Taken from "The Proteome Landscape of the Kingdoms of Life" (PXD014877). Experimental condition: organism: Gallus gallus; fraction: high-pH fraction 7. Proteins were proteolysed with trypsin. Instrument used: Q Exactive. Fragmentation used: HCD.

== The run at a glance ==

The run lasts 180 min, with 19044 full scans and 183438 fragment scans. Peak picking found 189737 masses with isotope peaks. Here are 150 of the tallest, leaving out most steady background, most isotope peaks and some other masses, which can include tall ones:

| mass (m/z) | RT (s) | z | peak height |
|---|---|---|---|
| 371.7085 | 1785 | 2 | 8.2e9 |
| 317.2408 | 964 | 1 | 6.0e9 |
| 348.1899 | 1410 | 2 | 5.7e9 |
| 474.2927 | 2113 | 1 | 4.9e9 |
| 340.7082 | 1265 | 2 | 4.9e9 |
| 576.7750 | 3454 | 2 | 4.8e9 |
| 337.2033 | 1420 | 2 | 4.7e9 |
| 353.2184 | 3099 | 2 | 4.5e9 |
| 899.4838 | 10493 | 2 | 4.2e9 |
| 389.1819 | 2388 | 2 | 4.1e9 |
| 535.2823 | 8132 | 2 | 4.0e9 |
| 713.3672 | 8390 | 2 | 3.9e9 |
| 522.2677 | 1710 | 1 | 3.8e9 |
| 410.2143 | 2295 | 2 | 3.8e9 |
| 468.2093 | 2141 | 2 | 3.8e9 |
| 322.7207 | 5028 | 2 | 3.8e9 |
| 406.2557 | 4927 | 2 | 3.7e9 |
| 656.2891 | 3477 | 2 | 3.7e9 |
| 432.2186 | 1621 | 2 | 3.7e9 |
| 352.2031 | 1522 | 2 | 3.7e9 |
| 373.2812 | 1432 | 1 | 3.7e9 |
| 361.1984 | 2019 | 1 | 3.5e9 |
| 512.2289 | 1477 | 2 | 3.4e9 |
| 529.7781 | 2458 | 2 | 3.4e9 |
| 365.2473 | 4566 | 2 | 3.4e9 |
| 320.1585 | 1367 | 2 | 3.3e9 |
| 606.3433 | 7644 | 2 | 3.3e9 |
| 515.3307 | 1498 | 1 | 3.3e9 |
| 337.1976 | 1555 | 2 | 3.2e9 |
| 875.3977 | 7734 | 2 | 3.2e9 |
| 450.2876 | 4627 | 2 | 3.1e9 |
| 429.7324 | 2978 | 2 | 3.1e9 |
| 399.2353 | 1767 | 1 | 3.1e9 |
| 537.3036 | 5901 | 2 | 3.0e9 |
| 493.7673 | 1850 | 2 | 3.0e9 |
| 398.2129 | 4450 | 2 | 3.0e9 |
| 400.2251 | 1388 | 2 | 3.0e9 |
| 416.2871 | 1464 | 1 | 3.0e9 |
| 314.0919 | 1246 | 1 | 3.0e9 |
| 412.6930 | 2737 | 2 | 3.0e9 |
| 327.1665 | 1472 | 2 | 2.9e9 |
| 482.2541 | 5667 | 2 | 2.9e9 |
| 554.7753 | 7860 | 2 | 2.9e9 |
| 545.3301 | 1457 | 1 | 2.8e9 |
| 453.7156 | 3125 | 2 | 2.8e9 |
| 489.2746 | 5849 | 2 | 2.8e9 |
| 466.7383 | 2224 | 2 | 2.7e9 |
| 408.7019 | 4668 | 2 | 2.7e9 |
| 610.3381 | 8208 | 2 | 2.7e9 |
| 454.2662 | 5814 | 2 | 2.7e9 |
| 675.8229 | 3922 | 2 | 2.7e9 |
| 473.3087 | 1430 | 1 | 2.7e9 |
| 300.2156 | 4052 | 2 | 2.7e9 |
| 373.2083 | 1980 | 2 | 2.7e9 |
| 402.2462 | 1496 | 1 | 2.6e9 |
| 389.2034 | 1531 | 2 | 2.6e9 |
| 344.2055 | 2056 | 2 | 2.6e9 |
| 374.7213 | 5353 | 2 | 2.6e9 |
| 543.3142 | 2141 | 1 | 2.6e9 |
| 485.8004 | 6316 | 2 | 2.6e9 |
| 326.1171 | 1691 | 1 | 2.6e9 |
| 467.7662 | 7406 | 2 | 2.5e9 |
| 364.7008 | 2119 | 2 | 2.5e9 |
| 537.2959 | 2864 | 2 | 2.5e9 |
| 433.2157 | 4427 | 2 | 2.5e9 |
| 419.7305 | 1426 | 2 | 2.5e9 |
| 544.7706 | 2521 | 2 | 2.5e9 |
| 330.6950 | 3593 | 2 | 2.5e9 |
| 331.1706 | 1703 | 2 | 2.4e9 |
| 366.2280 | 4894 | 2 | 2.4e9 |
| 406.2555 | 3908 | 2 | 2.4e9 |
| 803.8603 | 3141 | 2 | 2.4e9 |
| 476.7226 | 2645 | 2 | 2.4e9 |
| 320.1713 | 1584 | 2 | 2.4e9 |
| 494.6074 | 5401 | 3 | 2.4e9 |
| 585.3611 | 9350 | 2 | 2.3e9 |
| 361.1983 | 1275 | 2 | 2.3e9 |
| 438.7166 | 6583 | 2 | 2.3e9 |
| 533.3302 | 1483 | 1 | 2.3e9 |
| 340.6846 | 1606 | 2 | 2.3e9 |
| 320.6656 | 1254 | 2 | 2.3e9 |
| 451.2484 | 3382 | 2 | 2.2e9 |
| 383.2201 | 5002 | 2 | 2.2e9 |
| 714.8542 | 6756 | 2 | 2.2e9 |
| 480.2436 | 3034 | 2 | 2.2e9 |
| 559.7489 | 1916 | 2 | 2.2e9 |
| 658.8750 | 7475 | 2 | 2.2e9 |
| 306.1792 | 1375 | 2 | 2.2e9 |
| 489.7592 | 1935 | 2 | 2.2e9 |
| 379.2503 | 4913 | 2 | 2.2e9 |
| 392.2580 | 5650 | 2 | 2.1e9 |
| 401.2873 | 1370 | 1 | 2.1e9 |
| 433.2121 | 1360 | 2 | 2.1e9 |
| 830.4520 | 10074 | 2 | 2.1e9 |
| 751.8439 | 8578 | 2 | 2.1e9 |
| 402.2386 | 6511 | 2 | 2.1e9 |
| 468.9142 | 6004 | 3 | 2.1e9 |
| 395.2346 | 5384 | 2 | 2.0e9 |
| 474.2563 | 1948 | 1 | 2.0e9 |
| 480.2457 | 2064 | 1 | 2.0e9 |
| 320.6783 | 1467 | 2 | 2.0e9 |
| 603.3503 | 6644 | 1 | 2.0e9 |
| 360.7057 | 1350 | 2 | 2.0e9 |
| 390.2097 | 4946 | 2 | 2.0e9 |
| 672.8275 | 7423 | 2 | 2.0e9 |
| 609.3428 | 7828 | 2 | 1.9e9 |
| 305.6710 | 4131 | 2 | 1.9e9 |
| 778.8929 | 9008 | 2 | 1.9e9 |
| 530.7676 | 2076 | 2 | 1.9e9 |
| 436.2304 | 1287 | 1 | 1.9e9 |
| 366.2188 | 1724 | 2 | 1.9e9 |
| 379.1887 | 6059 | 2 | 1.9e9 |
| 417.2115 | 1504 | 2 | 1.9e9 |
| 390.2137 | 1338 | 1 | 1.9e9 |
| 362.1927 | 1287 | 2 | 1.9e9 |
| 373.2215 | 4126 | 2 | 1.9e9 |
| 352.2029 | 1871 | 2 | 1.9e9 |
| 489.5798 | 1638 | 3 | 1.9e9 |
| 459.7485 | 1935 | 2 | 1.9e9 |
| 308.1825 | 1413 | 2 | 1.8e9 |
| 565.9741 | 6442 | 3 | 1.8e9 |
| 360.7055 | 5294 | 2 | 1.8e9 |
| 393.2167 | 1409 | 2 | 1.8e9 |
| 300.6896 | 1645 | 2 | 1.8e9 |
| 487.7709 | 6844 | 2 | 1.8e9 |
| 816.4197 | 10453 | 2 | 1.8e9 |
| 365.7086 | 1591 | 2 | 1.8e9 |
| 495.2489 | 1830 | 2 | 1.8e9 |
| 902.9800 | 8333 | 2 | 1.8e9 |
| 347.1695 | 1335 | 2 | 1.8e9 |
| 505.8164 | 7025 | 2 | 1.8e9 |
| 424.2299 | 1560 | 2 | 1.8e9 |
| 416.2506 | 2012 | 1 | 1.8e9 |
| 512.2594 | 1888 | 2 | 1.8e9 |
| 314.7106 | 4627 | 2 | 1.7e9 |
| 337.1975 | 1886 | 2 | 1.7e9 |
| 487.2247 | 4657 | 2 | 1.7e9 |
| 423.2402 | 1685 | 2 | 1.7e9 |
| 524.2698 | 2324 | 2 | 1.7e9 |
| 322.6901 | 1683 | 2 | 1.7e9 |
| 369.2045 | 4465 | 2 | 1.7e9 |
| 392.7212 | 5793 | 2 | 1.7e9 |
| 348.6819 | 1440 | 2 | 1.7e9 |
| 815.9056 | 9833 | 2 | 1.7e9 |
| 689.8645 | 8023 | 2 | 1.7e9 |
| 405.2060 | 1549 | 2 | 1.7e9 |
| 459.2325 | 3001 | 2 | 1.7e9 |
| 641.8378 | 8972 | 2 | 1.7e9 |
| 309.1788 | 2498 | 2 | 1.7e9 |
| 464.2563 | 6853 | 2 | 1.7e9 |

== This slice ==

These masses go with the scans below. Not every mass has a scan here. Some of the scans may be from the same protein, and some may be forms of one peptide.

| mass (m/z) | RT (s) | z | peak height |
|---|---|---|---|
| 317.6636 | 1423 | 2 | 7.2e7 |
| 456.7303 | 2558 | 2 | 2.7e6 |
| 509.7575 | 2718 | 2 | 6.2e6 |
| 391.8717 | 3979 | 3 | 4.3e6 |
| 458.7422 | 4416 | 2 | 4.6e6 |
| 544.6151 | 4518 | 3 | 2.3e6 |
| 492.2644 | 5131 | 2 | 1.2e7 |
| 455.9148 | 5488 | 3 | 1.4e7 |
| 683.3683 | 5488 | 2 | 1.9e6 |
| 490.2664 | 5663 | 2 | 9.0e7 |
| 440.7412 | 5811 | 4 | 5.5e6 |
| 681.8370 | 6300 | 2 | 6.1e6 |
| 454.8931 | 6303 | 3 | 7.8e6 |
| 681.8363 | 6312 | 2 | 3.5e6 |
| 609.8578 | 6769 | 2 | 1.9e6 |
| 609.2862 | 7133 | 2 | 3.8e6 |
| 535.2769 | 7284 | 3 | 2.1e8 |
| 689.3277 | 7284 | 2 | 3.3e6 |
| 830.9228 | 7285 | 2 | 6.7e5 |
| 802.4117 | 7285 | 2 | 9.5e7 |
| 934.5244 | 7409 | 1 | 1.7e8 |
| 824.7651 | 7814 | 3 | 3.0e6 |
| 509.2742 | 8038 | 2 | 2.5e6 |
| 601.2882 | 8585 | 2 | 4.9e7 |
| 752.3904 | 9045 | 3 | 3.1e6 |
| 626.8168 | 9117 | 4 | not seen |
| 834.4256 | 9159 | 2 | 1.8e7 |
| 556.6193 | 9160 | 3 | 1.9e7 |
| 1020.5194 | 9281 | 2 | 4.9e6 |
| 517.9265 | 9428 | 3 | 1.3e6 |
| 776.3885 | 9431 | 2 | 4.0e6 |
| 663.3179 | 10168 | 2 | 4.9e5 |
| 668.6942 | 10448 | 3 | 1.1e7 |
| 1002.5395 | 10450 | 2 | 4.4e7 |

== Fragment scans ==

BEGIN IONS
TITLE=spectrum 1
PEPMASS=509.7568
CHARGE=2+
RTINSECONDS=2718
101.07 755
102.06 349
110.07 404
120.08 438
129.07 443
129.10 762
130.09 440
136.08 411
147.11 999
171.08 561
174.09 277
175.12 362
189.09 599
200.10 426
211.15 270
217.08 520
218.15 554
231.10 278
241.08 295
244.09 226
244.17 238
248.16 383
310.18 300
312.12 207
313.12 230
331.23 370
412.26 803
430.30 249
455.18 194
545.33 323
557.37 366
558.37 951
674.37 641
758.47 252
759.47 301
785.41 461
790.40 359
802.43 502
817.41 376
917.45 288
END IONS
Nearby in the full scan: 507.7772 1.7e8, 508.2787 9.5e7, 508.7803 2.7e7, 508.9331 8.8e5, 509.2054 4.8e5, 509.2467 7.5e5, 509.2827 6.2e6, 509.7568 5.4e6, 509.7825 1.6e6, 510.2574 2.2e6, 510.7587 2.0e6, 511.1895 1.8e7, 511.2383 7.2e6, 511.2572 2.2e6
First choice: TDQEDVLAK (confidence 99%)
Protein: Phosphodiesterase (PDE4D, A0A1D5PP20)
Peak labels:
ion	m/z
imm. Q	101.07
imm. E	102.06
y1-H2O	129.10
y1-NH3	130.09
y1	147.11
a2	189.09
b2	217.08
y2	218.15
y3	331.23
y4	430.30
y5	545.33
y6	674.37
y7-NH3	785.41
y7	802.43

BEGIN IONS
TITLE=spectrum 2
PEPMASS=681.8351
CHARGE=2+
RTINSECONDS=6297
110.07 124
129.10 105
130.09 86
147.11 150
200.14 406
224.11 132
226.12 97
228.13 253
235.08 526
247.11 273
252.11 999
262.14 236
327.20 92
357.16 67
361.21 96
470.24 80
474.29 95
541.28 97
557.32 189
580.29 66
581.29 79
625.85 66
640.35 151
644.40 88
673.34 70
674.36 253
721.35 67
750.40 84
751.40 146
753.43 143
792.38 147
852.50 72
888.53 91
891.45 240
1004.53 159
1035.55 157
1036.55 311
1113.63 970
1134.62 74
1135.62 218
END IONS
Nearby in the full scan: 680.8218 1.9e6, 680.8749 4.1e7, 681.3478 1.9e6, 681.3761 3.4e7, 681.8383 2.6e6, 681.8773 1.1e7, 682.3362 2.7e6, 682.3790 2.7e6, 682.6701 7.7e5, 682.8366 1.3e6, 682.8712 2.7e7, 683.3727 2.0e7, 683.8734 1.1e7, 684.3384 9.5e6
First choice: HHSTPLIVC[Carbamidomethyl]APM (confidence 50%)
Protein: Translation initiation factor eIF2B subunit beta (EIF2B2, A0A8V0XRM9), if the peptide is right
Peak labels:
ion	m/z
imm. H	110.07
y2	247.11
b6	673.34

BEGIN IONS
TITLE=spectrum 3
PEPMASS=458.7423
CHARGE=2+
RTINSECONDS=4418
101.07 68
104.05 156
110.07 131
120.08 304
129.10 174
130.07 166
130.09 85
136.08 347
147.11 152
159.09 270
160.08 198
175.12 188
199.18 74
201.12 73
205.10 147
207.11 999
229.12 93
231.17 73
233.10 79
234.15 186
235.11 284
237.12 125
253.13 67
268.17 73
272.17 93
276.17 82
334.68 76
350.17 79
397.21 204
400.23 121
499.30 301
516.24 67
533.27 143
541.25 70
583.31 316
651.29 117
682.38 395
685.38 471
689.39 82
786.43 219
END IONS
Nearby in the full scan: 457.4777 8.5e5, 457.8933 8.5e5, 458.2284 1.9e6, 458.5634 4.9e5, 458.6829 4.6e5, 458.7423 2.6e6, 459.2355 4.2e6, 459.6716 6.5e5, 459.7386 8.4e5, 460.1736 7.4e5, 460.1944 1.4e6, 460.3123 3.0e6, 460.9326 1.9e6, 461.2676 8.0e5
First choice: SFVSVYSK (confidence 99%)
Protein: Pre-mRNA-processing-splicing factor 8 (PRPF8, A0A8V1ACE0) (or a close relative)
Peak labels:
ion	m/z
imm. F	120.08
y1-H2O	129.10
y1-NH3	130.09
imm. Y	136.08
y1	147.11
a2	207.11
y2	234.15
b2	235.11
internal-SVY	350.17
y3	397.21
y5	583.31
y6	682.38

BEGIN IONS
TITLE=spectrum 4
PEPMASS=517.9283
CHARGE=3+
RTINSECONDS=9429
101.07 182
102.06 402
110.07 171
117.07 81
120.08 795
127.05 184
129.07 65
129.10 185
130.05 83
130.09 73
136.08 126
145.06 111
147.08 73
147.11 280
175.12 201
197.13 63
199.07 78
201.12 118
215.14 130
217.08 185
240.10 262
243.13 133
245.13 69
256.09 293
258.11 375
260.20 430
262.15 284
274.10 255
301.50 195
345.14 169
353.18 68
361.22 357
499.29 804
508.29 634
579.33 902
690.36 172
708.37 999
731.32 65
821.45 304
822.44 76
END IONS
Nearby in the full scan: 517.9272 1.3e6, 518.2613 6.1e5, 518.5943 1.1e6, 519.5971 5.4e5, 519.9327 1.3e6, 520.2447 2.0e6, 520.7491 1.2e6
First choice: GSELSEQIEAFVSR (confidence 99%)
Protein: Translation initiation factor eIF2B subunit beta (EIF2B2, A0A8V0XRM9)
Peak labels:
ion	m/z
imm. Q	101.07
imm. E	102.06
a2	117.07
imm. F	120.08
b2-H2O	127.05
b2	145.06
y1	175.12
internal-SE-H2O	199.07
internal-LS	201.12
internal-EL-CO	215.14
internal-SE	217.08
internal-EQ-H2O	240.10
internal-EL	243.13
y2-NH3	245.13
b3-H2O	256.09
internal-EQ	258.11
y2	262.15
b3	274.10
internal-SEQ	345.14
y3	361.22
y4	508.29
y5	579.33
y6-H2O	690.36
y6	708.37
b7	731.32
y7	821.45

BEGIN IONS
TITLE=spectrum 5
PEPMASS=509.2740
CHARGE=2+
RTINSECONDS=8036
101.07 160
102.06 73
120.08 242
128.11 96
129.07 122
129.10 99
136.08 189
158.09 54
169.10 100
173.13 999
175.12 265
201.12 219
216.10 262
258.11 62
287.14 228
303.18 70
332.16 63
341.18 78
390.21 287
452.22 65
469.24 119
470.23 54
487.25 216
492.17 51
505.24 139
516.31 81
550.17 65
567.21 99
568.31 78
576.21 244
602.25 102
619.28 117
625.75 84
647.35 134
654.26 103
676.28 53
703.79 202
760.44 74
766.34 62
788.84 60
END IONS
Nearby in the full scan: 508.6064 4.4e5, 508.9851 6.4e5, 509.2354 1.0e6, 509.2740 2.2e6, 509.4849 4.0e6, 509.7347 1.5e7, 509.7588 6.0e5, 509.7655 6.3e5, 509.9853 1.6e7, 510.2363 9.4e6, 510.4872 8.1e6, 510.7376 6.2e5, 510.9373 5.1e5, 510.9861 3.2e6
First choice: AGELMDLIR (confidence 99%)
Protein: Translation initiation factor eIF2B subunit beta (EIF2B2, A0A8V0XRM9)
Peak labels:
ion	m/z
a2	101.07
imm. E	102.06
b2	129.07
y1-NH3	158.09
y1	175.12
b3	258.11
y4	516.31
y5	647.35
y6	760.44

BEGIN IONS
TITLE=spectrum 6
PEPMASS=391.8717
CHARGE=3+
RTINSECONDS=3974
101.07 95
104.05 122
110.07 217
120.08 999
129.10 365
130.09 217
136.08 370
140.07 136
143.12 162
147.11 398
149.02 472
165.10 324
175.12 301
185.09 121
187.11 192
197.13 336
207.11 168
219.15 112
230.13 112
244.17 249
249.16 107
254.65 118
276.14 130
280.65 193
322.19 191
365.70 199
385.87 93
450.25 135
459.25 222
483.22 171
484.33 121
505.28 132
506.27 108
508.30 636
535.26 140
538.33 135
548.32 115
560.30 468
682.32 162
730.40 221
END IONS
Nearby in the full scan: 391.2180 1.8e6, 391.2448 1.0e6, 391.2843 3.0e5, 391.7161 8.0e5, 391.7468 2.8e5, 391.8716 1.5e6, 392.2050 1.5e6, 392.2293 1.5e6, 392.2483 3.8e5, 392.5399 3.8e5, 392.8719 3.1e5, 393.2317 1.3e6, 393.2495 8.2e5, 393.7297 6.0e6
First choice: QTDVGITHFR (confidence 99%)
Protein: Pre-mRNA-processing-splicing factor 8 (PRPF8, A0A8V1ACE0)
Peak labels:
ion	m/z
a1	101.07
imm. H	110.07
imm. F	120.08
y1	175.12
y3^2+	230.13
y4^2+	280.65
y2	322.19
y6^2+	365.70
parent-H2O^3+	385.87
y3	459.25
b5-H2O	483.22
y4	560.30
y6	730.40

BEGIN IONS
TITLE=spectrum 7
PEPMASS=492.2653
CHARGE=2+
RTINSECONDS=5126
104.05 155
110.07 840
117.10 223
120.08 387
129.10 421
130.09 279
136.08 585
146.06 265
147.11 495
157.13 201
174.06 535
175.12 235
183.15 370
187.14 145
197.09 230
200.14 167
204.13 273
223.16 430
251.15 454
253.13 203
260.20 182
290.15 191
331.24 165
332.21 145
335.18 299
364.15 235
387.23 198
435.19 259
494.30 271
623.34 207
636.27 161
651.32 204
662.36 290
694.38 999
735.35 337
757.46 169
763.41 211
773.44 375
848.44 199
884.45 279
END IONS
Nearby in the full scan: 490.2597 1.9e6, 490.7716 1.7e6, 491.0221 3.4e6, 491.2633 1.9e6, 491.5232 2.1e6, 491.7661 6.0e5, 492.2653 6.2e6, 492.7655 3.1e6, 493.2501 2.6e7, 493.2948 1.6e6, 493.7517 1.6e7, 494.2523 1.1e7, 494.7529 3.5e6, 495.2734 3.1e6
First choice: VW[Trp->Kynurenin]AEYALK (confidence 65%) or VW[Trp->Kynurenin]AEYAIK (confidence 25%)
Protein: Pre-mRNA-processing-splicing factor 8 (PRPF8, A0A8V1ACE0) (or a close relative)
Peak labels (first sequence):
ion	m/z
y1-H2O	129.10
y1-NH3	130.09
imm. Y	136.08
y1	147.11
y2	260.20
b2	290.15
y3	331.24
internal-AEY	364.15
internal-AEYA	435.19
y4	494.30
y5	623.34
y6	694.38
y7	884.45

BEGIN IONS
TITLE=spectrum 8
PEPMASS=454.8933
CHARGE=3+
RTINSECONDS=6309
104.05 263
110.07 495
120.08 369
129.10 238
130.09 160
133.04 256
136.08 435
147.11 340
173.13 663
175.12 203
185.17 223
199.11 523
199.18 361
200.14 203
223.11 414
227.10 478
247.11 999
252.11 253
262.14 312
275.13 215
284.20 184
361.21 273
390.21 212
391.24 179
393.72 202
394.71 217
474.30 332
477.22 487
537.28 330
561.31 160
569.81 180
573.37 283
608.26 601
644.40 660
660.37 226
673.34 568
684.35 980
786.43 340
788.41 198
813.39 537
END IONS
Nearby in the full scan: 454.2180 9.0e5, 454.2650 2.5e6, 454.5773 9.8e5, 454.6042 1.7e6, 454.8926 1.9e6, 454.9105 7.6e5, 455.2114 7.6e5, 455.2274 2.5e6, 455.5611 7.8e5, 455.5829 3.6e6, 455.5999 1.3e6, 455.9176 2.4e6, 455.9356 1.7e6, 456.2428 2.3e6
First choice: HHSTPLIVC[Carbamidomethyl]APM (confidence 75%)
Protein: Translation initiation factor eIF2B subunit beta (EIF2B2, A0A8V0XRM9), if the peptide is right
Peak labels:
ion	m/z
imm. M	104.05
imm. H	110.07
imm. C(cam)	133.04
y2	247.11
b2	275.13
b7^2+	393.72
b6	673.34
b7	786.43

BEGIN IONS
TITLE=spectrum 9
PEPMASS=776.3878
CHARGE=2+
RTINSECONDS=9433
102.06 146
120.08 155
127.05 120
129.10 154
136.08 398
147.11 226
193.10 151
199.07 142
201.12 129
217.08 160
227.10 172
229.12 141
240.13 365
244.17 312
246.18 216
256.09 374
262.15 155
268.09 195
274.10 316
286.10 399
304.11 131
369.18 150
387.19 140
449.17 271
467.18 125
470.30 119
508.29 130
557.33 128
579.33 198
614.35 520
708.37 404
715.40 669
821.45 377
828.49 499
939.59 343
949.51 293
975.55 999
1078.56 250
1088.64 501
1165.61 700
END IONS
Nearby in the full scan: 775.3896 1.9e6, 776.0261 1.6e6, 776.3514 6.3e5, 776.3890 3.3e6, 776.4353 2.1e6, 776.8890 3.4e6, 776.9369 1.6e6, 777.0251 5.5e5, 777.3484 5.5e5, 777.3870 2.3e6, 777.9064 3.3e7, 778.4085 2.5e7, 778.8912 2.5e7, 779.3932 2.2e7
The same neutral mass as scan 4, in a different charge state and at about the same time. Shared peaks include scan 4's b3, y2, y4, y5, y6 and y7.
First choice: GSELSEQIEAFVSR (confidence 99%)
Protein: Translation initiation factor eIF2B subunit beta (EIF2B2, A0A8V0XRM9)
Peak labels:
ion	m/z
imm. E	102.06
imm. F	120.08
b2-H2O	127.05
b3-H2O	256.09
y2	262.15
b3	274.10
b4-H2O	369.18
b4	387.19
y4	508.29
y5	579.33
y6	708.37
y7	821.45
y8	949.51
y9	1078.56

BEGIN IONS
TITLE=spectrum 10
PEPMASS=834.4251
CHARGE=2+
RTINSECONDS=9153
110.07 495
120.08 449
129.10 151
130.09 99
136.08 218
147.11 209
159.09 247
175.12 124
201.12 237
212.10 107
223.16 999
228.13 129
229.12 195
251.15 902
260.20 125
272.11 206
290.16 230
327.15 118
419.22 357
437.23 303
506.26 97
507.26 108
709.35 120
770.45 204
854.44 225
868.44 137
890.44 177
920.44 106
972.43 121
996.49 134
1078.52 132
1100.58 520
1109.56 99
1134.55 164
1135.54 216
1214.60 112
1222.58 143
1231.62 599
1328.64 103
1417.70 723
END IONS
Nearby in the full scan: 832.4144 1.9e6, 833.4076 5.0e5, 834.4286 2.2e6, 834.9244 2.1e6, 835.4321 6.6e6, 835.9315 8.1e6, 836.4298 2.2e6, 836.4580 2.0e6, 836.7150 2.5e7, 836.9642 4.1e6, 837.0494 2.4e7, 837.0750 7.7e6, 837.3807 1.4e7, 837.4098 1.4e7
First choice: HIWPTLTDEEWIK (confidence 99%)
Protein: Pre-mRNA-processing-splicing factor 8 (PRPF8, A0A8V1ACE0)
Peak labels:
ion	m/z
imm. H	110.07
y1-H2O	129.10
y1-NH3	130.09
y1	147.11
imm. W	159.09
a2	223.16
b2	251.15
y2	260.20
b3-H2O	419.22
b3	437.23
y11^2+	709.35
y7	920.44
y10-NH3	1214.60
b10	1222.58
y10	1231.62
y11	1417.70

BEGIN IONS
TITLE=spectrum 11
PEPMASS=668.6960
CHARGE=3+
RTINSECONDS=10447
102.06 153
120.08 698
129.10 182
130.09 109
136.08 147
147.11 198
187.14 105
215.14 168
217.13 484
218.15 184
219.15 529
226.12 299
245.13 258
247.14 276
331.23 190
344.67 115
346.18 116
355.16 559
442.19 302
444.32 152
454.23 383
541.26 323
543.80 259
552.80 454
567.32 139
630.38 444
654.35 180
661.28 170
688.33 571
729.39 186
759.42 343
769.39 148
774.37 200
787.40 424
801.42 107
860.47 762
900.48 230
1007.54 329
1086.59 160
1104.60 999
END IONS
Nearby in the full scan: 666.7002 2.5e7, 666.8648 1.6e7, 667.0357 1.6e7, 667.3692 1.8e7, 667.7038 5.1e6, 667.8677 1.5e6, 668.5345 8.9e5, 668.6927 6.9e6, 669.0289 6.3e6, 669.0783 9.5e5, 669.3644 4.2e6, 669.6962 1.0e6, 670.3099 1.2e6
First choice: FVSPQEVLPFTEGEILAK (confidence 99%)
Protein: Translation initiation factor eIF2B subunit beta (EIF2B2, A0A8V0XRM9)
Peak labels:
ion	m/z
imm. E	102.06
imm. F	120.08
y1-H2O	129.10
y1-NH3	130.09
y1	147.11
internal-PF-CO	217.13
y2	218.15
a2	219.15
internal-PQ	226.12
internal-PF	245.13
b2	247.14
y3	331.23
internal-PFT	346.18
internal-PQE	355.16
internal-SPQE	442.19
y4	444.32
internal-PQEV	454.23
y10-H2O^2+	543.80
y10^2+	552.80
internal-PQEVL	567.32
y6	630.38
internal-PFTEGE	661.28
b6	688.33
y7	759.42
b7-H2O	769.39
b7	787.40
y8	860.47
b8	900.48
y9	1007.54
y10-H2O	1086.59
y10	1104.60

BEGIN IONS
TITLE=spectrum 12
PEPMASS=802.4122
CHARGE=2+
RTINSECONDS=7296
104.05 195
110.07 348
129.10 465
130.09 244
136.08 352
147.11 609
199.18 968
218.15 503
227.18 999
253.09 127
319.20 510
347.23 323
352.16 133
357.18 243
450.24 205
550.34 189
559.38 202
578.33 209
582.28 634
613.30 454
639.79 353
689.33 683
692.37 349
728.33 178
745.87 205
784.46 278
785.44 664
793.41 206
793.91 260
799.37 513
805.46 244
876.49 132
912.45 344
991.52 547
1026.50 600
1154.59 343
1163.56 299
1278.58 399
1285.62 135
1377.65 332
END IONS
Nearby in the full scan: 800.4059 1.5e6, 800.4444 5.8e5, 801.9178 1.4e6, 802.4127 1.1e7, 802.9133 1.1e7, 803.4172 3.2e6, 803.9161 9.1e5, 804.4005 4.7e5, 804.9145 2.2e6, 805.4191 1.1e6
First choice: LIVDHNIADYMTAK (confidence 99%)
Protein: Pre-mRNA-processing-splicing factor 8 (PRPF8, A0A8V1ACE0)
Peak labels:
ion	m/z
imm. M	104.05
imm. H	110.07
y1-H2O	129.10
y1-NH3	130.09
imm. Y	136.08
y1	147.11
a2	199.18
y2	218.15
b2	227.18
internal-DH	253.09
y3	319.20
internal-VDH	352.16
y4	450.24
a5	550.34
b5	578.33
y10^2+	582.28
y5	613.30
y11^2+	639.79
y12^2+	689.33
b6	692.37
y6	728.33
y13^2+	745.87
parent-H2O^2+	793.41
parent-H2O^2+ M+1	793.91
y7	799.37
b7	805.46
b8	876.49
y8	912.45
b9	991.52
y9	1026.50
b10	1154.59
y10	1163.56
y11	1278.58
b11	1285.62
y12	1377.65

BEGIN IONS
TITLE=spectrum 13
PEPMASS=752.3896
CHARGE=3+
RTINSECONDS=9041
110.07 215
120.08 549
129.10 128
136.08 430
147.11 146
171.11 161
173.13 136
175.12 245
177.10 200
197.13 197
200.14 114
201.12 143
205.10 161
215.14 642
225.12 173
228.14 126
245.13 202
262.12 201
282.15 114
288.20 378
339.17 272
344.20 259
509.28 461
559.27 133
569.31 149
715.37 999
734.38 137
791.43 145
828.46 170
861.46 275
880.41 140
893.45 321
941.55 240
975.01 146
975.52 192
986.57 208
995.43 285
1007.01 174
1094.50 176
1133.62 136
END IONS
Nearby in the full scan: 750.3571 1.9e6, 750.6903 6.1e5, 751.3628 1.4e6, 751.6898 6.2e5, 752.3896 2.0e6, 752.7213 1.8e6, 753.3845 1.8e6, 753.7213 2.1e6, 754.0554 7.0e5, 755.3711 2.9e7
First choice: ELGGLGM[Oxidation]LSM[Oxidation]GHVLIPQSDLR (confidence 50%) or EIGGLGM[Oxidation]LSM[Oxidation]GHVLIPQSDLR (confidence 40%)
Protein: Pre-mRNA-processing-splicing factor 8 (PRPF8, A0A8V1ACE0) (or a close relative)
Peak labels (first sequence):
ion	m/z
imm. H	110.07
internal-LG	171.11
internal-LS-CO	173.13
y1	175.12
internal-LS	201.12
a2	215.14
b2-H2O	225.12
internal-LGG	228.14
b3-H2O	282.15
y2	288.20
b4-H2O	339.17
b6-H2O	509.28
y6	715.37
y14^2+	791.43
y7	828.46
y16-CH4SO^2+	861.46
y16^2+	893.45
y8	941.55
y19^2+	1007.01

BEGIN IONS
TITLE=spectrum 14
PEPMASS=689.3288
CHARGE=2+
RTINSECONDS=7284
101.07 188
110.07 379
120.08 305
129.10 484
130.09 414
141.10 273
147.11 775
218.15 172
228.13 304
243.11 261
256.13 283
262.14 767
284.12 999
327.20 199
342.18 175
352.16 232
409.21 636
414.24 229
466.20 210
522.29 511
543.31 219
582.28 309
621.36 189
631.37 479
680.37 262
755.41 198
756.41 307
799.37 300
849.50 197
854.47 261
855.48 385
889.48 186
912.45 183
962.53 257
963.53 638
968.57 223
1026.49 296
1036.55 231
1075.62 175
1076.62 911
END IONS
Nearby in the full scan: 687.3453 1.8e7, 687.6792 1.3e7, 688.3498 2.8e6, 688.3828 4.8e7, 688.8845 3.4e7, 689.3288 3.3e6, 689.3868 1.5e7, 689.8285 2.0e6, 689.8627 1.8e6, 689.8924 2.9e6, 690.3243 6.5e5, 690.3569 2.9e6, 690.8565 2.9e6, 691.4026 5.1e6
Against scan 12, the neutral mass is about 226.17 Da lighter. The two peak together, so the shorter may have broken off the longer in the ion source. The peaks in common include scan 12's y1, y2, y7, y8, y9 and y10^2+. Moved by the same mass: that scan's b5 to 352.16 (b3 here), b6 to 466.20 (b4 here).
First choice: VDHNIADYMTAK (confidence 99%)
Protein: Pre-mRNA-processing-splicing factor 8 (PRPF8, A0A8V1ACE0)
Peak labels:
ion	m/z
imm. H	110.07
y1-H2O	129.10
y1-NH3	130.09
y1	147.11
y2	218.15
b3	352.16
b4	466.20
y10^2+	582.28
y7	799.37
y8	912.45
y9	1026.49

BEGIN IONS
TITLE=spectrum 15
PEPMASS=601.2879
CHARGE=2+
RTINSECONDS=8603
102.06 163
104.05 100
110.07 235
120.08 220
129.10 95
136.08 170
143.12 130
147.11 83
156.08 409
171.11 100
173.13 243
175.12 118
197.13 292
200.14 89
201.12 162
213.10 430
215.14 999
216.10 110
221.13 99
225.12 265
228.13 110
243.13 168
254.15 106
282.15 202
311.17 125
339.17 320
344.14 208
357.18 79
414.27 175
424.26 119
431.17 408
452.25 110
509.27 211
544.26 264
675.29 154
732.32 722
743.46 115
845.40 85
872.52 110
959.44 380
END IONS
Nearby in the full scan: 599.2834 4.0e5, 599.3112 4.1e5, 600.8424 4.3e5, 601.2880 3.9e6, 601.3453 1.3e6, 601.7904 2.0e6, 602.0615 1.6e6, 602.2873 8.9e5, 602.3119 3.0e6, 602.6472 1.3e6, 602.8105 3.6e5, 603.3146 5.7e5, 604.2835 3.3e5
First choice: EIGGLGMLSMGH (confidence 50%) or ELGGLGMLSMGH (confidence 50%)
Protein: Pre-mRNA-processing-splicing factor 8 (PRPF8, A0A8V1ACE0) (or a close relative)
Peak labels (first sequence):
ion	m/z
a1	102.06
imm. M	104.05
imm. H	110.07
internal-IG-CO	143.12
y1	156.08
internal-IG	171.11
internal-LS-CO	173.13
internal-LS	201.12
y2	213.10
a2	215.14
b2-H2O	225.12
internal-IGG	228.13
b2	243.13
b3-H2O	282.15
b4-H2O	339.17
y3	344.14
b4	357.18
y4	431.17
b5-H2O	452.25
b6-H2O	509.27
y5	544.26
y6	675.29
y7	732.32
y8	845.40
y10	959.44

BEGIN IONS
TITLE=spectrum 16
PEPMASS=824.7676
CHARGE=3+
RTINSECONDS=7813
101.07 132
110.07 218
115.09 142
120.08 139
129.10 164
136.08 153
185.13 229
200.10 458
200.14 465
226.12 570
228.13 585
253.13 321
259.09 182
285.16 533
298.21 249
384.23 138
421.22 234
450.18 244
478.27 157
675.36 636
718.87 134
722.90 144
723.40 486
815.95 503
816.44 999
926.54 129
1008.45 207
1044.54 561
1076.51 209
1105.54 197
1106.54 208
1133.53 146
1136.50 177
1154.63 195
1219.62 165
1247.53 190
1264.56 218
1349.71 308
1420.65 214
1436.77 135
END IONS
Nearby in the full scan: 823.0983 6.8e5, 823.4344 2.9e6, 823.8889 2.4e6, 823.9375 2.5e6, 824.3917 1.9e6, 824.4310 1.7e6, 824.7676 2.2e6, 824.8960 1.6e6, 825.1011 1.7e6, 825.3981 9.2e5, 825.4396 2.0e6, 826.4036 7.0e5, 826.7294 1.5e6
First choice: AQIAGYLYGVSPPDNPQVK[Carbamidomethyl]EIR (confidence 35%)
Protein: Pre-mRNA-processing-splicing factor 8 (PRPF8, A0A8V1ACE0), if the peptide is right
Peak labels:
ion	m/z
imm. Q	101.07
imm. Y	136.08
b2	200.10
b4	384.23
y11^2+	675.36
y12^2+	718.87
y7	926.54
b11-NH3	1106.54
y11	1349.71
y12	1436.77

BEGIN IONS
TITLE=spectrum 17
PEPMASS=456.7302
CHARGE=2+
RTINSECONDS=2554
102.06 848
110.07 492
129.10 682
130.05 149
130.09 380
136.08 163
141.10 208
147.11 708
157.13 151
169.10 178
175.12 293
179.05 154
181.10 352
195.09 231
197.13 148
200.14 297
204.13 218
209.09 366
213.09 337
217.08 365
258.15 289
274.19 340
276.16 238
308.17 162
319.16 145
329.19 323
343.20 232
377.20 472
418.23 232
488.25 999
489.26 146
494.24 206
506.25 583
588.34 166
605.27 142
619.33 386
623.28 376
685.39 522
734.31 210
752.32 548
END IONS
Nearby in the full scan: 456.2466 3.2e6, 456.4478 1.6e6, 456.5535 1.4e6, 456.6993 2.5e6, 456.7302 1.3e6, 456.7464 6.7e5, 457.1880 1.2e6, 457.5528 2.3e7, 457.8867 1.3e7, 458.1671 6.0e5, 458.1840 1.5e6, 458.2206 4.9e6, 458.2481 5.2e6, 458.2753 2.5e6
First choice: not identified
Several fragments fit a peptide of similar m/z: LGHGEEELETEK, charge 3, m/z 457.55; its peaks: y1 147.11, y2 276.16, b3 308.17, y3 377.20, b5 494.24, y4 506.25, y5 619.33, b6 623.28, b7 752.32

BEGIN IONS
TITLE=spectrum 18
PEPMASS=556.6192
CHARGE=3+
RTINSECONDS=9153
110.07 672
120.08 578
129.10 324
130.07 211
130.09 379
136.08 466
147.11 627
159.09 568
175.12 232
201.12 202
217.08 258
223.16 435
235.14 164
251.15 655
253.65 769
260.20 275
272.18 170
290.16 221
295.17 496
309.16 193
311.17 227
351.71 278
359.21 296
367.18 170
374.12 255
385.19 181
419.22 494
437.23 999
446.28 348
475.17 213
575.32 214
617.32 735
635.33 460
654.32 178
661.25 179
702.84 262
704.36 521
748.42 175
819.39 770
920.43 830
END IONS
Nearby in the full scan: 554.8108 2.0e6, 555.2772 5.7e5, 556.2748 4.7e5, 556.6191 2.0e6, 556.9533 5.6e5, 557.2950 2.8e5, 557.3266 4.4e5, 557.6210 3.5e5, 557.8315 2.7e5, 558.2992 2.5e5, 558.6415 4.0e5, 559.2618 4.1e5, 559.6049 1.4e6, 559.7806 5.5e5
The same neutral mass as scan 10, in a different charge state and at about the same time. Shared peaks include that scan's b2, b3, y1, y2 and y7.
First choice: HIWPTLTDEEWIK (confidence 99%)
Protein: Pre-mRNA-processing-splicing factor 8 (PRPF8, A0A8V1ACE0)
Peak labels:
ion	m/z
imm. H	110.07
y1-H2O	129.10
y1-NH3	130.09
y1	147.11
imm. W	159.09
internal-TD	217.08
a2	223.16
b2	251.15
y2	260.20
b5-H2O^2+	309.16
internal-WPT-H2O	367.18
internal-DEE	374.12
internal-WPT	385.19
b3-H2O	419.22
b3	437.23
y3	446.28
internal-TDEE	475.17
y4	575.32
b5-H2O	617.32
b5	635.33
y5	704.36
b6	748.42
y6	819.39
y7	920.43

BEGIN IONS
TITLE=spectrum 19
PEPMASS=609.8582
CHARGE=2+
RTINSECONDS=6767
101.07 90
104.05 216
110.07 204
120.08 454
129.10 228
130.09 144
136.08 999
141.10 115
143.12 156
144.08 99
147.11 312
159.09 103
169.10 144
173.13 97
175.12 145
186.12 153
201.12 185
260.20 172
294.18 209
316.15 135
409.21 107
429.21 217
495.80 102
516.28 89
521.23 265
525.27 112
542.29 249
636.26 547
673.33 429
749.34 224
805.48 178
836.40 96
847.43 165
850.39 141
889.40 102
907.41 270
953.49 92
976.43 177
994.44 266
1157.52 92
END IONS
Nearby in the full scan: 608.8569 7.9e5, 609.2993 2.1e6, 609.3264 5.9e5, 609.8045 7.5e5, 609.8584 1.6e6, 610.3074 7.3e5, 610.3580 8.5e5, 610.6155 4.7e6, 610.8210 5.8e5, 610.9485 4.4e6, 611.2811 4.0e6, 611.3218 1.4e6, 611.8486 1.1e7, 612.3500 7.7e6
First choice: VEK[Carbamidomethyl]FGDLILK (confidence 40%)
Protein: Pre-mRNA-processing-splicing factor 8 (PRPF8, A0A8V1ACE0) (or a close relative), if the peptide is right
Peak labels:
ion	m/z
imm. F	120.08
y1-H2O	129.10
y1-NH3	130.09
y1	147.11
a2	201.12
y2	260.20
y8^2+	495.80
y7	805.48

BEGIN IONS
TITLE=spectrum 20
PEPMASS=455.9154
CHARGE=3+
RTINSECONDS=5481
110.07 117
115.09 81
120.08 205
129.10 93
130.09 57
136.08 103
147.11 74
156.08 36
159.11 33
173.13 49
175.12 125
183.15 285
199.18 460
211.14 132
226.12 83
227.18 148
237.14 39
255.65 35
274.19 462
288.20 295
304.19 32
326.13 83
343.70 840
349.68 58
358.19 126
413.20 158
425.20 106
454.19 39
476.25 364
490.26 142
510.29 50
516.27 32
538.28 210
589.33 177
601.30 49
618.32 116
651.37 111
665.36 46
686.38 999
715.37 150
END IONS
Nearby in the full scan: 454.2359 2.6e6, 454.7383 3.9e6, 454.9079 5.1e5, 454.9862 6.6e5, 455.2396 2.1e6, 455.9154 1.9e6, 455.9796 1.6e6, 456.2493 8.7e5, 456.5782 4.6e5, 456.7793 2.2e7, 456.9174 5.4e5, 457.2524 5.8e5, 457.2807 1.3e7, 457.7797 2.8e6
First choice: MGHVLIPQSDLR (confidence 99%)
Protein: Pre-mRNA-processing-splicing factor 8 (PRPF8, A0A8V1ACE0) (or a close relative)
Peak labels:
ion	m/z
imm. H	110.07
y1	175.12
y2	288.20
b3	326.13
y6-NH3^2+	349.68
y6^2+	358.19
b4	425.20
y4	490.26
a5	510.29
b5	538.28
y5-NH3	601.30
y5	618.32
b6	651.37
y6	715.37

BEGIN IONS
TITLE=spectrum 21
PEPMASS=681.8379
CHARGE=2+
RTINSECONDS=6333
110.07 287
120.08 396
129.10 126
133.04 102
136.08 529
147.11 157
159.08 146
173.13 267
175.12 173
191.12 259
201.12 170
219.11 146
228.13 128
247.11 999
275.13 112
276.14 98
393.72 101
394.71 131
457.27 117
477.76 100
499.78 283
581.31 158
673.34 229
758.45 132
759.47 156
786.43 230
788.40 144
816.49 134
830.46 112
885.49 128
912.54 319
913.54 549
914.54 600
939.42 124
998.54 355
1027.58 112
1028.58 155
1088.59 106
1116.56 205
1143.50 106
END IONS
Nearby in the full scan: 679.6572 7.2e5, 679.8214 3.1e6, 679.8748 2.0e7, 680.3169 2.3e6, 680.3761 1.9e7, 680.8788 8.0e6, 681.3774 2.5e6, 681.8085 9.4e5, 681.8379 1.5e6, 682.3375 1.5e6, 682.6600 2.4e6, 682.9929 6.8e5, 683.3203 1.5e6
First choice: HHSTPLIVC[Carbamidomethyl]APM (confidence 80%)
Protein: Translation initiation factor eIF2B subunit beta (EIF2B2, A0A8V0XRM9), if the peptide is right
Peak labels:
ion	m/z
imm. H	110.07
imm. C(cam)	133.04
y2	247.11
b2	275.13
b7^2+	393.72
b6	673.34
b7	786.43
b8	885.49
b10	1116.56

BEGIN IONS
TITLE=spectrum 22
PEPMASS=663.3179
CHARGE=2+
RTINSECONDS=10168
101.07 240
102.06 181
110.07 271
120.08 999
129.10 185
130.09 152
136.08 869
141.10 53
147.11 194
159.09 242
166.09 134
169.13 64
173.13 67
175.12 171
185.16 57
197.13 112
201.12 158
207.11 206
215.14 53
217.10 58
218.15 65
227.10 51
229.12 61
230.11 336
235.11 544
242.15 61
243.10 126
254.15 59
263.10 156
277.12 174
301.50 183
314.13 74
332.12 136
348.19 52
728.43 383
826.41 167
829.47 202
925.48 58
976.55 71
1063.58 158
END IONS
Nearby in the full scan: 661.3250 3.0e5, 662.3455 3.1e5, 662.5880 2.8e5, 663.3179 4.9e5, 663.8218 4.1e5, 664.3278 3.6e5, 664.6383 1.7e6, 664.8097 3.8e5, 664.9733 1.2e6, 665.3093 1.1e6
First choice: no peptide assigned

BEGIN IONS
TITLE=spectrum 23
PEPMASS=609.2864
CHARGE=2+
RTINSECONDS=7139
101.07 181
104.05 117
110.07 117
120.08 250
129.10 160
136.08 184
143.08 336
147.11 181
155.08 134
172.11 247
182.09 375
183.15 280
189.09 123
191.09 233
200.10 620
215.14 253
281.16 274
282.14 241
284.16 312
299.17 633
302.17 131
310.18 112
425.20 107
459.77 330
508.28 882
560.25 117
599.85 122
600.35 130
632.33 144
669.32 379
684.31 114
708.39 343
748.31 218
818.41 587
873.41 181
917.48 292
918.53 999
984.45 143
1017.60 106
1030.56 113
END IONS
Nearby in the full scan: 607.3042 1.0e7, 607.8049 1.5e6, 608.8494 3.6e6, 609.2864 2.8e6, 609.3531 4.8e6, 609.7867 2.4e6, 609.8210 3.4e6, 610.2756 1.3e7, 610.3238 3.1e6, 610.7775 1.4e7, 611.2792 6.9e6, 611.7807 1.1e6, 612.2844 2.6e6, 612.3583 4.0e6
First choice: EIGGLGMLSM[Oxidation]GH (confidence 30%) or ELGGLGMLSM[Oxidation]GH (confidence 30%)
Protein: Pre-mRNA-processing-splicing factor 8 (PRPF8, A0A8V1ACE0) (or a close relative), if the peptide is right
Peak labels (first sequence):
ion	m/z
imm. M	104.05
imm. H	110.07
a2	215.14
b3-H2O	282.14
y5	560.25
y7-CH4SO	684.31
y7	748.31

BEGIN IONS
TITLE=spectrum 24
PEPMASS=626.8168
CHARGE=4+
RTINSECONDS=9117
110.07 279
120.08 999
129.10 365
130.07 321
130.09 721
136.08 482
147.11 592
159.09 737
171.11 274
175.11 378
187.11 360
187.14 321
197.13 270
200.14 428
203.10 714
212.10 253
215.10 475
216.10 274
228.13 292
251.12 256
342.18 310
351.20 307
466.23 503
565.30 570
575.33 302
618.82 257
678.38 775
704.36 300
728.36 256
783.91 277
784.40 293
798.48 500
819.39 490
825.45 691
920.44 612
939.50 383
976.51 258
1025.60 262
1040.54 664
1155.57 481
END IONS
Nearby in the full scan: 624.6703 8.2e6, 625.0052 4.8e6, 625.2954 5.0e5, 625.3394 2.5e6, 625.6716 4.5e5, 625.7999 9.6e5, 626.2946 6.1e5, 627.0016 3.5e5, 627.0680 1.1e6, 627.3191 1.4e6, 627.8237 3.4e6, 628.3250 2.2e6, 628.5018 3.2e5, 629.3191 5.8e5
First choice: TTITEPHH[Carbamidomethyl]IWPTLTDEEWIK (confidence 15%) or TTITEPH[Carbamidomethyl]HIWPTLTDEEWIK (confidence 15%)
Protein: Pre-mRNA-processing-splicing factor 8 (PRPF8, A0A8V1ACE0), if the peptide is right
Peak labels (first sequence):
ion	m/z
imm. H	110.07
y1-H2O	129.10
y1-NH3	130.09
y1	147.11
imm. W	159.09
a2	175.11
b2	203.10
y4	575.33
y5	704.36
internal-PHH[Carbamidomethyl]IW	728.36
b13-H2O^2+	783.91
y6	819.39
y7	920.44

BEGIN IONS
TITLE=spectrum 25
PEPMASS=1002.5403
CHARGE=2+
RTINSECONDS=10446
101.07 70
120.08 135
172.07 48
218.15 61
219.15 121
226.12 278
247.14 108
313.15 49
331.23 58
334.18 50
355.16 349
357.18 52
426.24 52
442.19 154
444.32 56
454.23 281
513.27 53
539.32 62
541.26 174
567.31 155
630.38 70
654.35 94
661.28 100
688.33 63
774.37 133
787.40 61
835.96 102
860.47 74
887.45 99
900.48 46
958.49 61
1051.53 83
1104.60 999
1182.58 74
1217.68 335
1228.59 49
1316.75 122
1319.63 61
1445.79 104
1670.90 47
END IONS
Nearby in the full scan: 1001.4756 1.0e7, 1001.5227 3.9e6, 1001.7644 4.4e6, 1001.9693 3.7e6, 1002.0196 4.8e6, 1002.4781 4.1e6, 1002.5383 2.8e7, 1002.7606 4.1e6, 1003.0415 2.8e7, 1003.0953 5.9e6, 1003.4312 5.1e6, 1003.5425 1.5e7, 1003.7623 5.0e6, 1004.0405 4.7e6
The same neutral mass as scan 11, in a different charge state and at about the same time. Recurring here: scan 11's b7, b8, y2, y3, y4, y6, y8 and y10.
First choice: FVSPQEVLPFTEGEILAK (confidence 99%)
Protein: Translation initiation factor eIF2B subunit beta (EIF2B2, A0A8V0XRM9)
Peak labels:
ion	m/z
imm. Q	101.07
imm. F	120.08
y2	218.15
a2	219.15
internal-PQ	226.12
b2	247.14
internal-SPQ	313.15
y3	331.23
b3	334.18
internal-PQE	355.16
internal-QEV	357.18
internal-SPQE	442.19
y4	444.32
internal-PQEV	454.23
internal-PQEVL	567.31
y6	630.38
internal-PFTEGE	661.28
b6	688.33
b7	787.40
y15^2+	835.96
y8	860.47
b8	900.48
y10	1104.60
y11	1217.68
y12	1316.75
y13	1445.79
y15	1670.90

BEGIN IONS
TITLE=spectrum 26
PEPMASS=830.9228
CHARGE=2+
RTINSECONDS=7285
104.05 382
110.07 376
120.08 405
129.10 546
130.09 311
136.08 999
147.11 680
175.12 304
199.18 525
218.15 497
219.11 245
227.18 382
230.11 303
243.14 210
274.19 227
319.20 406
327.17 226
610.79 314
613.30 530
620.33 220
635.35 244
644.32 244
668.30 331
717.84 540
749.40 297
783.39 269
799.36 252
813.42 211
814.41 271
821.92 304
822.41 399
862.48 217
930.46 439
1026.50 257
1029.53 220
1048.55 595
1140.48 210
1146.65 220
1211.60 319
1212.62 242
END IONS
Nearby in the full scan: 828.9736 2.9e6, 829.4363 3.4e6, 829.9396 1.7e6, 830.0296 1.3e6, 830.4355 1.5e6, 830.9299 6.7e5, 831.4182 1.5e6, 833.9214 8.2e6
Relative to scan 12, this peptide measures about 57.02 Da heavier. The peaks in common include that scan's b2, y1, y2, y3, y5, y7 and y9. Moved by the same mass: scan 12's b5 to 635.35, b6 to 749.40, b7 to 862.48, b9 to 1048.55, b10 to 1211.60.
First choice: LIVDH[Carbamidomethyl]NIADYMTAK (confidence 90%)
Protein: Pre-mRNA-processing-splicing factor 8 (PRPF8, A0A8V1ACE0)
Peak labels:
ion	m/z
imm. M	104.05
imm. H	110.07
y1-H2O	129.10
y1-NH3	130.09
imm. Y	136.08
y1	147.11
a2	199.18
y2	218.15
b2	227.18
y3	319.20
y10^2+	610.79
y5	613.30
b5	635.35
y11^2+	668.30
y12^2+	717.84
b6	749.40
y7	799.36
parent-H2O^2+	821.92
parent-NH3^2+	822.41
b7	862.48
y9	1026.50
b9	1048.55
b10	1211.60

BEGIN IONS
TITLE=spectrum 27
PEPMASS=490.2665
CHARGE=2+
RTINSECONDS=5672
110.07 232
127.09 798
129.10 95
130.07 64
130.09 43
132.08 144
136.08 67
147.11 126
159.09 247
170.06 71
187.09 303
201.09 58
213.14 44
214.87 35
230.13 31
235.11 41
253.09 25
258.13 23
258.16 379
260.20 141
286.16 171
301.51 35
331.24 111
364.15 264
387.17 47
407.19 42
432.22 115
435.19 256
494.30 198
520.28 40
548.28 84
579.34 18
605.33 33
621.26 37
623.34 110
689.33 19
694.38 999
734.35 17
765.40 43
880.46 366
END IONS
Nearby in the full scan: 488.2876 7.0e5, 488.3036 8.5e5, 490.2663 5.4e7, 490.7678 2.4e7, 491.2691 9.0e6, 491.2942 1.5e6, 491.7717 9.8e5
First choice: VWAEYALK (confidence 55%) or VWAEYAIK (confidence 40%)
Protein: Pre-mRNA-processing-splicing factor 8 (PRPF8, A0A8V1ACE0) (or a close relative)
Peak labels (first sequence):
ion	m/z
y1-H2O	129.10
y1-NH3	130.09
imm. Y	136.08
y1	147.11
imm. W	159.09
internal-AE	201.09
internal-YA	235.11
a2	258.16
y2	260.20
b2	286.16
y3	331.24
internal-AEY	364.15
internal-WAE	387.17
y7-NH3^2+	432.22
internal-AEYA	435.19
y4	494.30
y5-H2O	605.33
y5	623.34
y6	694.38
y7	880.46

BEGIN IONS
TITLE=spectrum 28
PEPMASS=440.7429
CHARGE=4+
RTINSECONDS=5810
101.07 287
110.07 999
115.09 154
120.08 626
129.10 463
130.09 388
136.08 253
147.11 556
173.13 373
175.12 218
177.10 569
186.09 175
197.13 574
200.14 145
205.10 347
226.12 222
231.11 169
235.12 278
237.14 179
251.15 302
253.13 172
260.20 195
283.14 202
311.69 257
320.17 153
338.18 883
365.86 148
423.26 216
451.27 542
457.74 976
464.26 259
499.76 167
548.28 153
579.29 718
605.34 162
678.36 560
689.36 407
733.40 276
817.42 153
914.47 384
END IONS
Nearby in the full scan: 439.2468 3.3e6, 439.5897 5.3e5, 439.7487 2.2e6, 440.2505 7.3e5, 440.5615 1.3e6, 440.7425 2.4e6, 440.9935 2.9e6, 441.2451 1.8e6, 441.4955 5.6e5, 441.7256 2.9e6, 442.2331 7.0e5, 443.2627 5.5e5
First choice: TVHLPGQLPQHEYLK (confidence 99%)
Protein: Pre-mRNA-processing-splicing factor 8 (PRPF8, A0A8V1ACE0)
Peak labels:
ion	m/z
imm. Q	101.07
imm. H	110.07
y1-H2O	129.10
y1-NH3	130.09
imm. Y	136.08
y1	147.11
a2	173.13
internal-GQ	186.09
internal-PQ	226.12
internal-VH	237.14
internal-HL	251.15
y2	260.20
internal-PGQ	283.14
b3-H2O	320.17
b3	338.18
y3	423.26
b4	451.27
y7^2+	457.74
b6	605.34
y5	689.36
b7	733.40
y6	817.42
y7	914.47

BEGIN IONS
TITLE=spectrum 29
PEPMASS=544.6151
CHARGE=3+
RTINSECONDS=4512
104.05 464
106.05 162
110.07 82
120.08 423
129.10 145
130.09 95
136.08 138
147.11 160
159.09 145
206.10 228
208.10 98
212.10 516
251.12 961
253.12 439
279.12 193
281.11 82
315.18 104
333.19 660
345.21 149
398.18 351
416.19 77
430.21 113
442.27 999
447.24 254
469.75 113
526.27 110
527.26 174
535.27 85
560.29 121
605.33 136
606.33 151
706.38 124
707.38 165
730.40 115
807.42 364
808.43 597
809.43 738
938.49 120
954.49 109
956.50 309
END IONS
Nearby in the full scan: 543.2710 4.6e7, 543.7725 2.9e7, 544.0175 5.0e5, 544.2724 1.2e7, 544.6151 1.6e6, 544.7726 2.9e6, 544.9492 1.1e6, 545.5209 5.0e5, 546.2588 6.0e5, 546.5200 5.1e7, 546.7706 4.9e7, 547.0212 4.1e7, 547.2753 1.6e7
First choice: WSK[Carbamidomethyl]QTDVGITHFR (confidence 20%) or [Carbamidomethyl]-WSKQTDVGITHFR (confidence 15%)
Protein: Pre-mRNA-processing-splicing factor 8 (PRPF8, A0A8V1ACE0), if the peptide is right
Peak labels (first sequence):
ion	m/z
imm. H	110.07
imm. F	120.08
imm. W	159.09
y4	560.29
y6	730.40

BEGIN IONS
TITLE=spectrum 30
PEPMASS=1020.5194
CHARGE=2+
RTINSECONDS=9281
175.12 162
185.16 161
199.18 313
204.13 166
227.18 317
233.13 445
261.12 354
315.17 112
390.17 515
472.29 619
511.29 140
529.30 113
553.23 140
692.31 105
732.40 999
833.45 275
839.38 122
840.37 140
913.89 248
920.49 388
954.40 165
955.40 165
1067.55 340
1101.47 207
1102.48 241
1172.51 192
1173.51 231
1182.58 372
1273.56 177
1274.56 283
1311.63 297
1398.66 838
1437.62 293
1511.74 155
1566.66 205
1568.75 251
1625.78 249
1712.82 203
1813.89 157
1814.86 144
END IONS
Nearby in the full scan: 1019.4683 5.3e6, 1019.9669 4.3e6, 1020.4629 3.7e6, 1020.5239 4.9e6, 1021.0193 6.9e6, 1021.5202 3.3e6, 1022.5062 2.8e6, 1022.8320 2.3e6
First choice: LLTSGGLSEDFSTPYPSLR (confidence 99%)
Protein: Translation initiation factor eIF2B subunit beta (EIF2B2, A0A8V0XRM9)
Peak labels:
ion	m/z
y1	175.12
a2	199.18
b2	227.18
internal-PY-CO	233.13
internal-PY	261.12
internal-SGGL	315.17
y4	472.29
b6-H2O	511.29
b6	529.30
y6	732.40
y7	833.45
y8	920.49
y9	1067.55
y10	1182.58
y11	1311.63
y12	1398.66
y13	1511.74
b15	1568.75
y15	1625.78
y16	1712.82

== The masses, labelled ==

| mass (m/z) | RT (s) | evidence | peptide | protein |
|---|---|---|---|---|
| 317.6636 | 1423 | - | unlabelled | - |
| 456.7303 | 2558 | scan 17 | unlabelled | - |
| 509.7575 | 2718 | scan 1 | TDQEDVLAK | PDE4D |
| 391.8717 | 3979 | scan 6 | QTDVGITHFR | PRPF8 |
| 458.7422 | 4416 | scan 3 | SFVSVYSK | PRPF8 (or a close relative) |
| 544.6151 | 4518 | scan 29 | WSK[Carbamidomethyl]QTDVGITHFR (only a guess) | PRPF8, if the peptide is right |
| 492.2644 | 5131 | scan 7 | VW[Trp->Kynurenin]AEYALK (I or L uncertain) | PRPF8 (or a close relative) |
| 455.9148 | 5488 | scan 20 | MGHVLIPQSDLR | PRPF8 (or a close relative) |
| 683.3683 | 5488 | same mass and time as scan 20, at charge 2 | MGHVLIPQSDLR | PRPF8 (or a close relative) |
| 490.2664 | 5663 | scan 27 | VWAEYALK (I or L uncertain) | PRPF8 (or a close relative) |
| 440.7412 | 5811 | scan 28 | TVHLPGQLPQHEYLK | PRPF8 |
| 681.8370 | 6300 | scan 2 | HHSTPLIVC[Carbamidomethyl]APM (uncertain) | EIF2B2, if the peptide is right |
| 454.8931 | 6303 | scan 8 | HHSTPLIVC[Carbamidomethyl]APM (uncertain) | EIF2B2, if the peptide is right |
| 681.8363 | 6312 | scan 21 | HHSTPLIVC[Carbamidomethyl]APM (uncertain) | EIF2B2, if the peptide is right |
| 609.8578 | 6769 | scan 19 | VEK[Carbamidomethyl]FGDLILK (only a guess) | PRPF8 (or a close relative), if the peptide is right |
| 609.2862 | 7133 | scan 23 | EIGGLGMLSM[Oxidation]GH (only a guess) | PRPF8 (or a close relative), if the peptide is right |
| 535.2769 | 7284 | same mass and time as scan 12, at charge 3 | LIVDHNIADYMTAK | PRPF8 |
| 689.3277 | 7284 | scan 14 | VDHNIADYMTAK | PRPF8 |
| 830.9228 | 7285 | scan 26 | LIVDH[Carbamidomethyl]NIADYMTAK | PRPF8 |
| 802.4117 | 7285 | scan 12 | LIVDHNIADYMTAK | PRPF8 |
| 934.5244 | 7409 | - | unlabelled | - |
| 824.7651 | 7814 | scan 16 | AQIAGYLYGVSPPDNPQVK[Carbamidomethyl]EIR (only a guess) | PRPF8, if the peptide is right |
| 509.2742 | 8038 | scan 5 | AGELMDLIR | EIF2B2 |
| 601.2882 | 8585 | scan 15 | EIGGLGMLSMGH (I or L uncertain) | PRPF8 (or a close relative) |
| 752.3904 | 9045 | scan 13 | ELGGLGM[Oxidation]LSM[Oxidation]GHVLIPQSDLR (I or L uncertain) | PRPF8 (or a close relative) |
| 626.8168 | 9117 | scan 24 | TTITEPHH[Carbamidomethyl]IWPTLTDEEWIK (only a guess) | PRPF8, if the peptide is right |
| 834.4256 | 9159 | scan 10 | HIWPTLTDEEWIK | PRPF8 |
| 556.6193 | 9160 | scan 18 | HIWPTLTDEEWIK | PRPF8 |
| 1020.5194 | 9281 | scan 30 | LLTSGGLSEDFSTPYPSLR | EIF2B2 |
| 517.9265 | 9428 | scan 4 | GSELSEQIEAFVSR | EIF2B2 |
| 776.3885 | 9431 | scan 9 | GSELSEQIEAFVSR | EIF2B2 |
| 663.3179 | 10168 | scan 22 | unlabelled | - |
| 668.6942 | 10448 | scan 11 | FVSPQEVLPFTEGEILAK | EIF2B2 |
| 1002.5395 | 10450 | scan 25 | FVSPQEVLPFTEGEILAK | EIF2B2 |

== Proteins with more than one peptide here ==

- Scans 3, 6, 7, 10, 12, 13, 14, 15, 18, 20, 26, 27 and 28: 10 peptides of Pre-mRNA-processing-splicing factor 8 (PRPF8, A0A8V1ACE0). These scans cover residues 1035-1048, 1209-1216, 1357-1377, 1381-1390, 1421-1428, 2002-2014 and 2192-2206 of its 2371 residues. 5 of the peptides could also come from a close relative. Scans 16, 19, 23, 24 and 29 may belong here too.
- Scans 4, 5, 9, 11, 25 and 30: 4 peptides of Translation initiation factor eIF2B subunit beta (EIF2B2, A0A8V0XRM9). These scans cover residues 8-21, 54-62, 112-130 and 288-305 of its 351 residues. Scans 2, 8 and 21 may belong here too.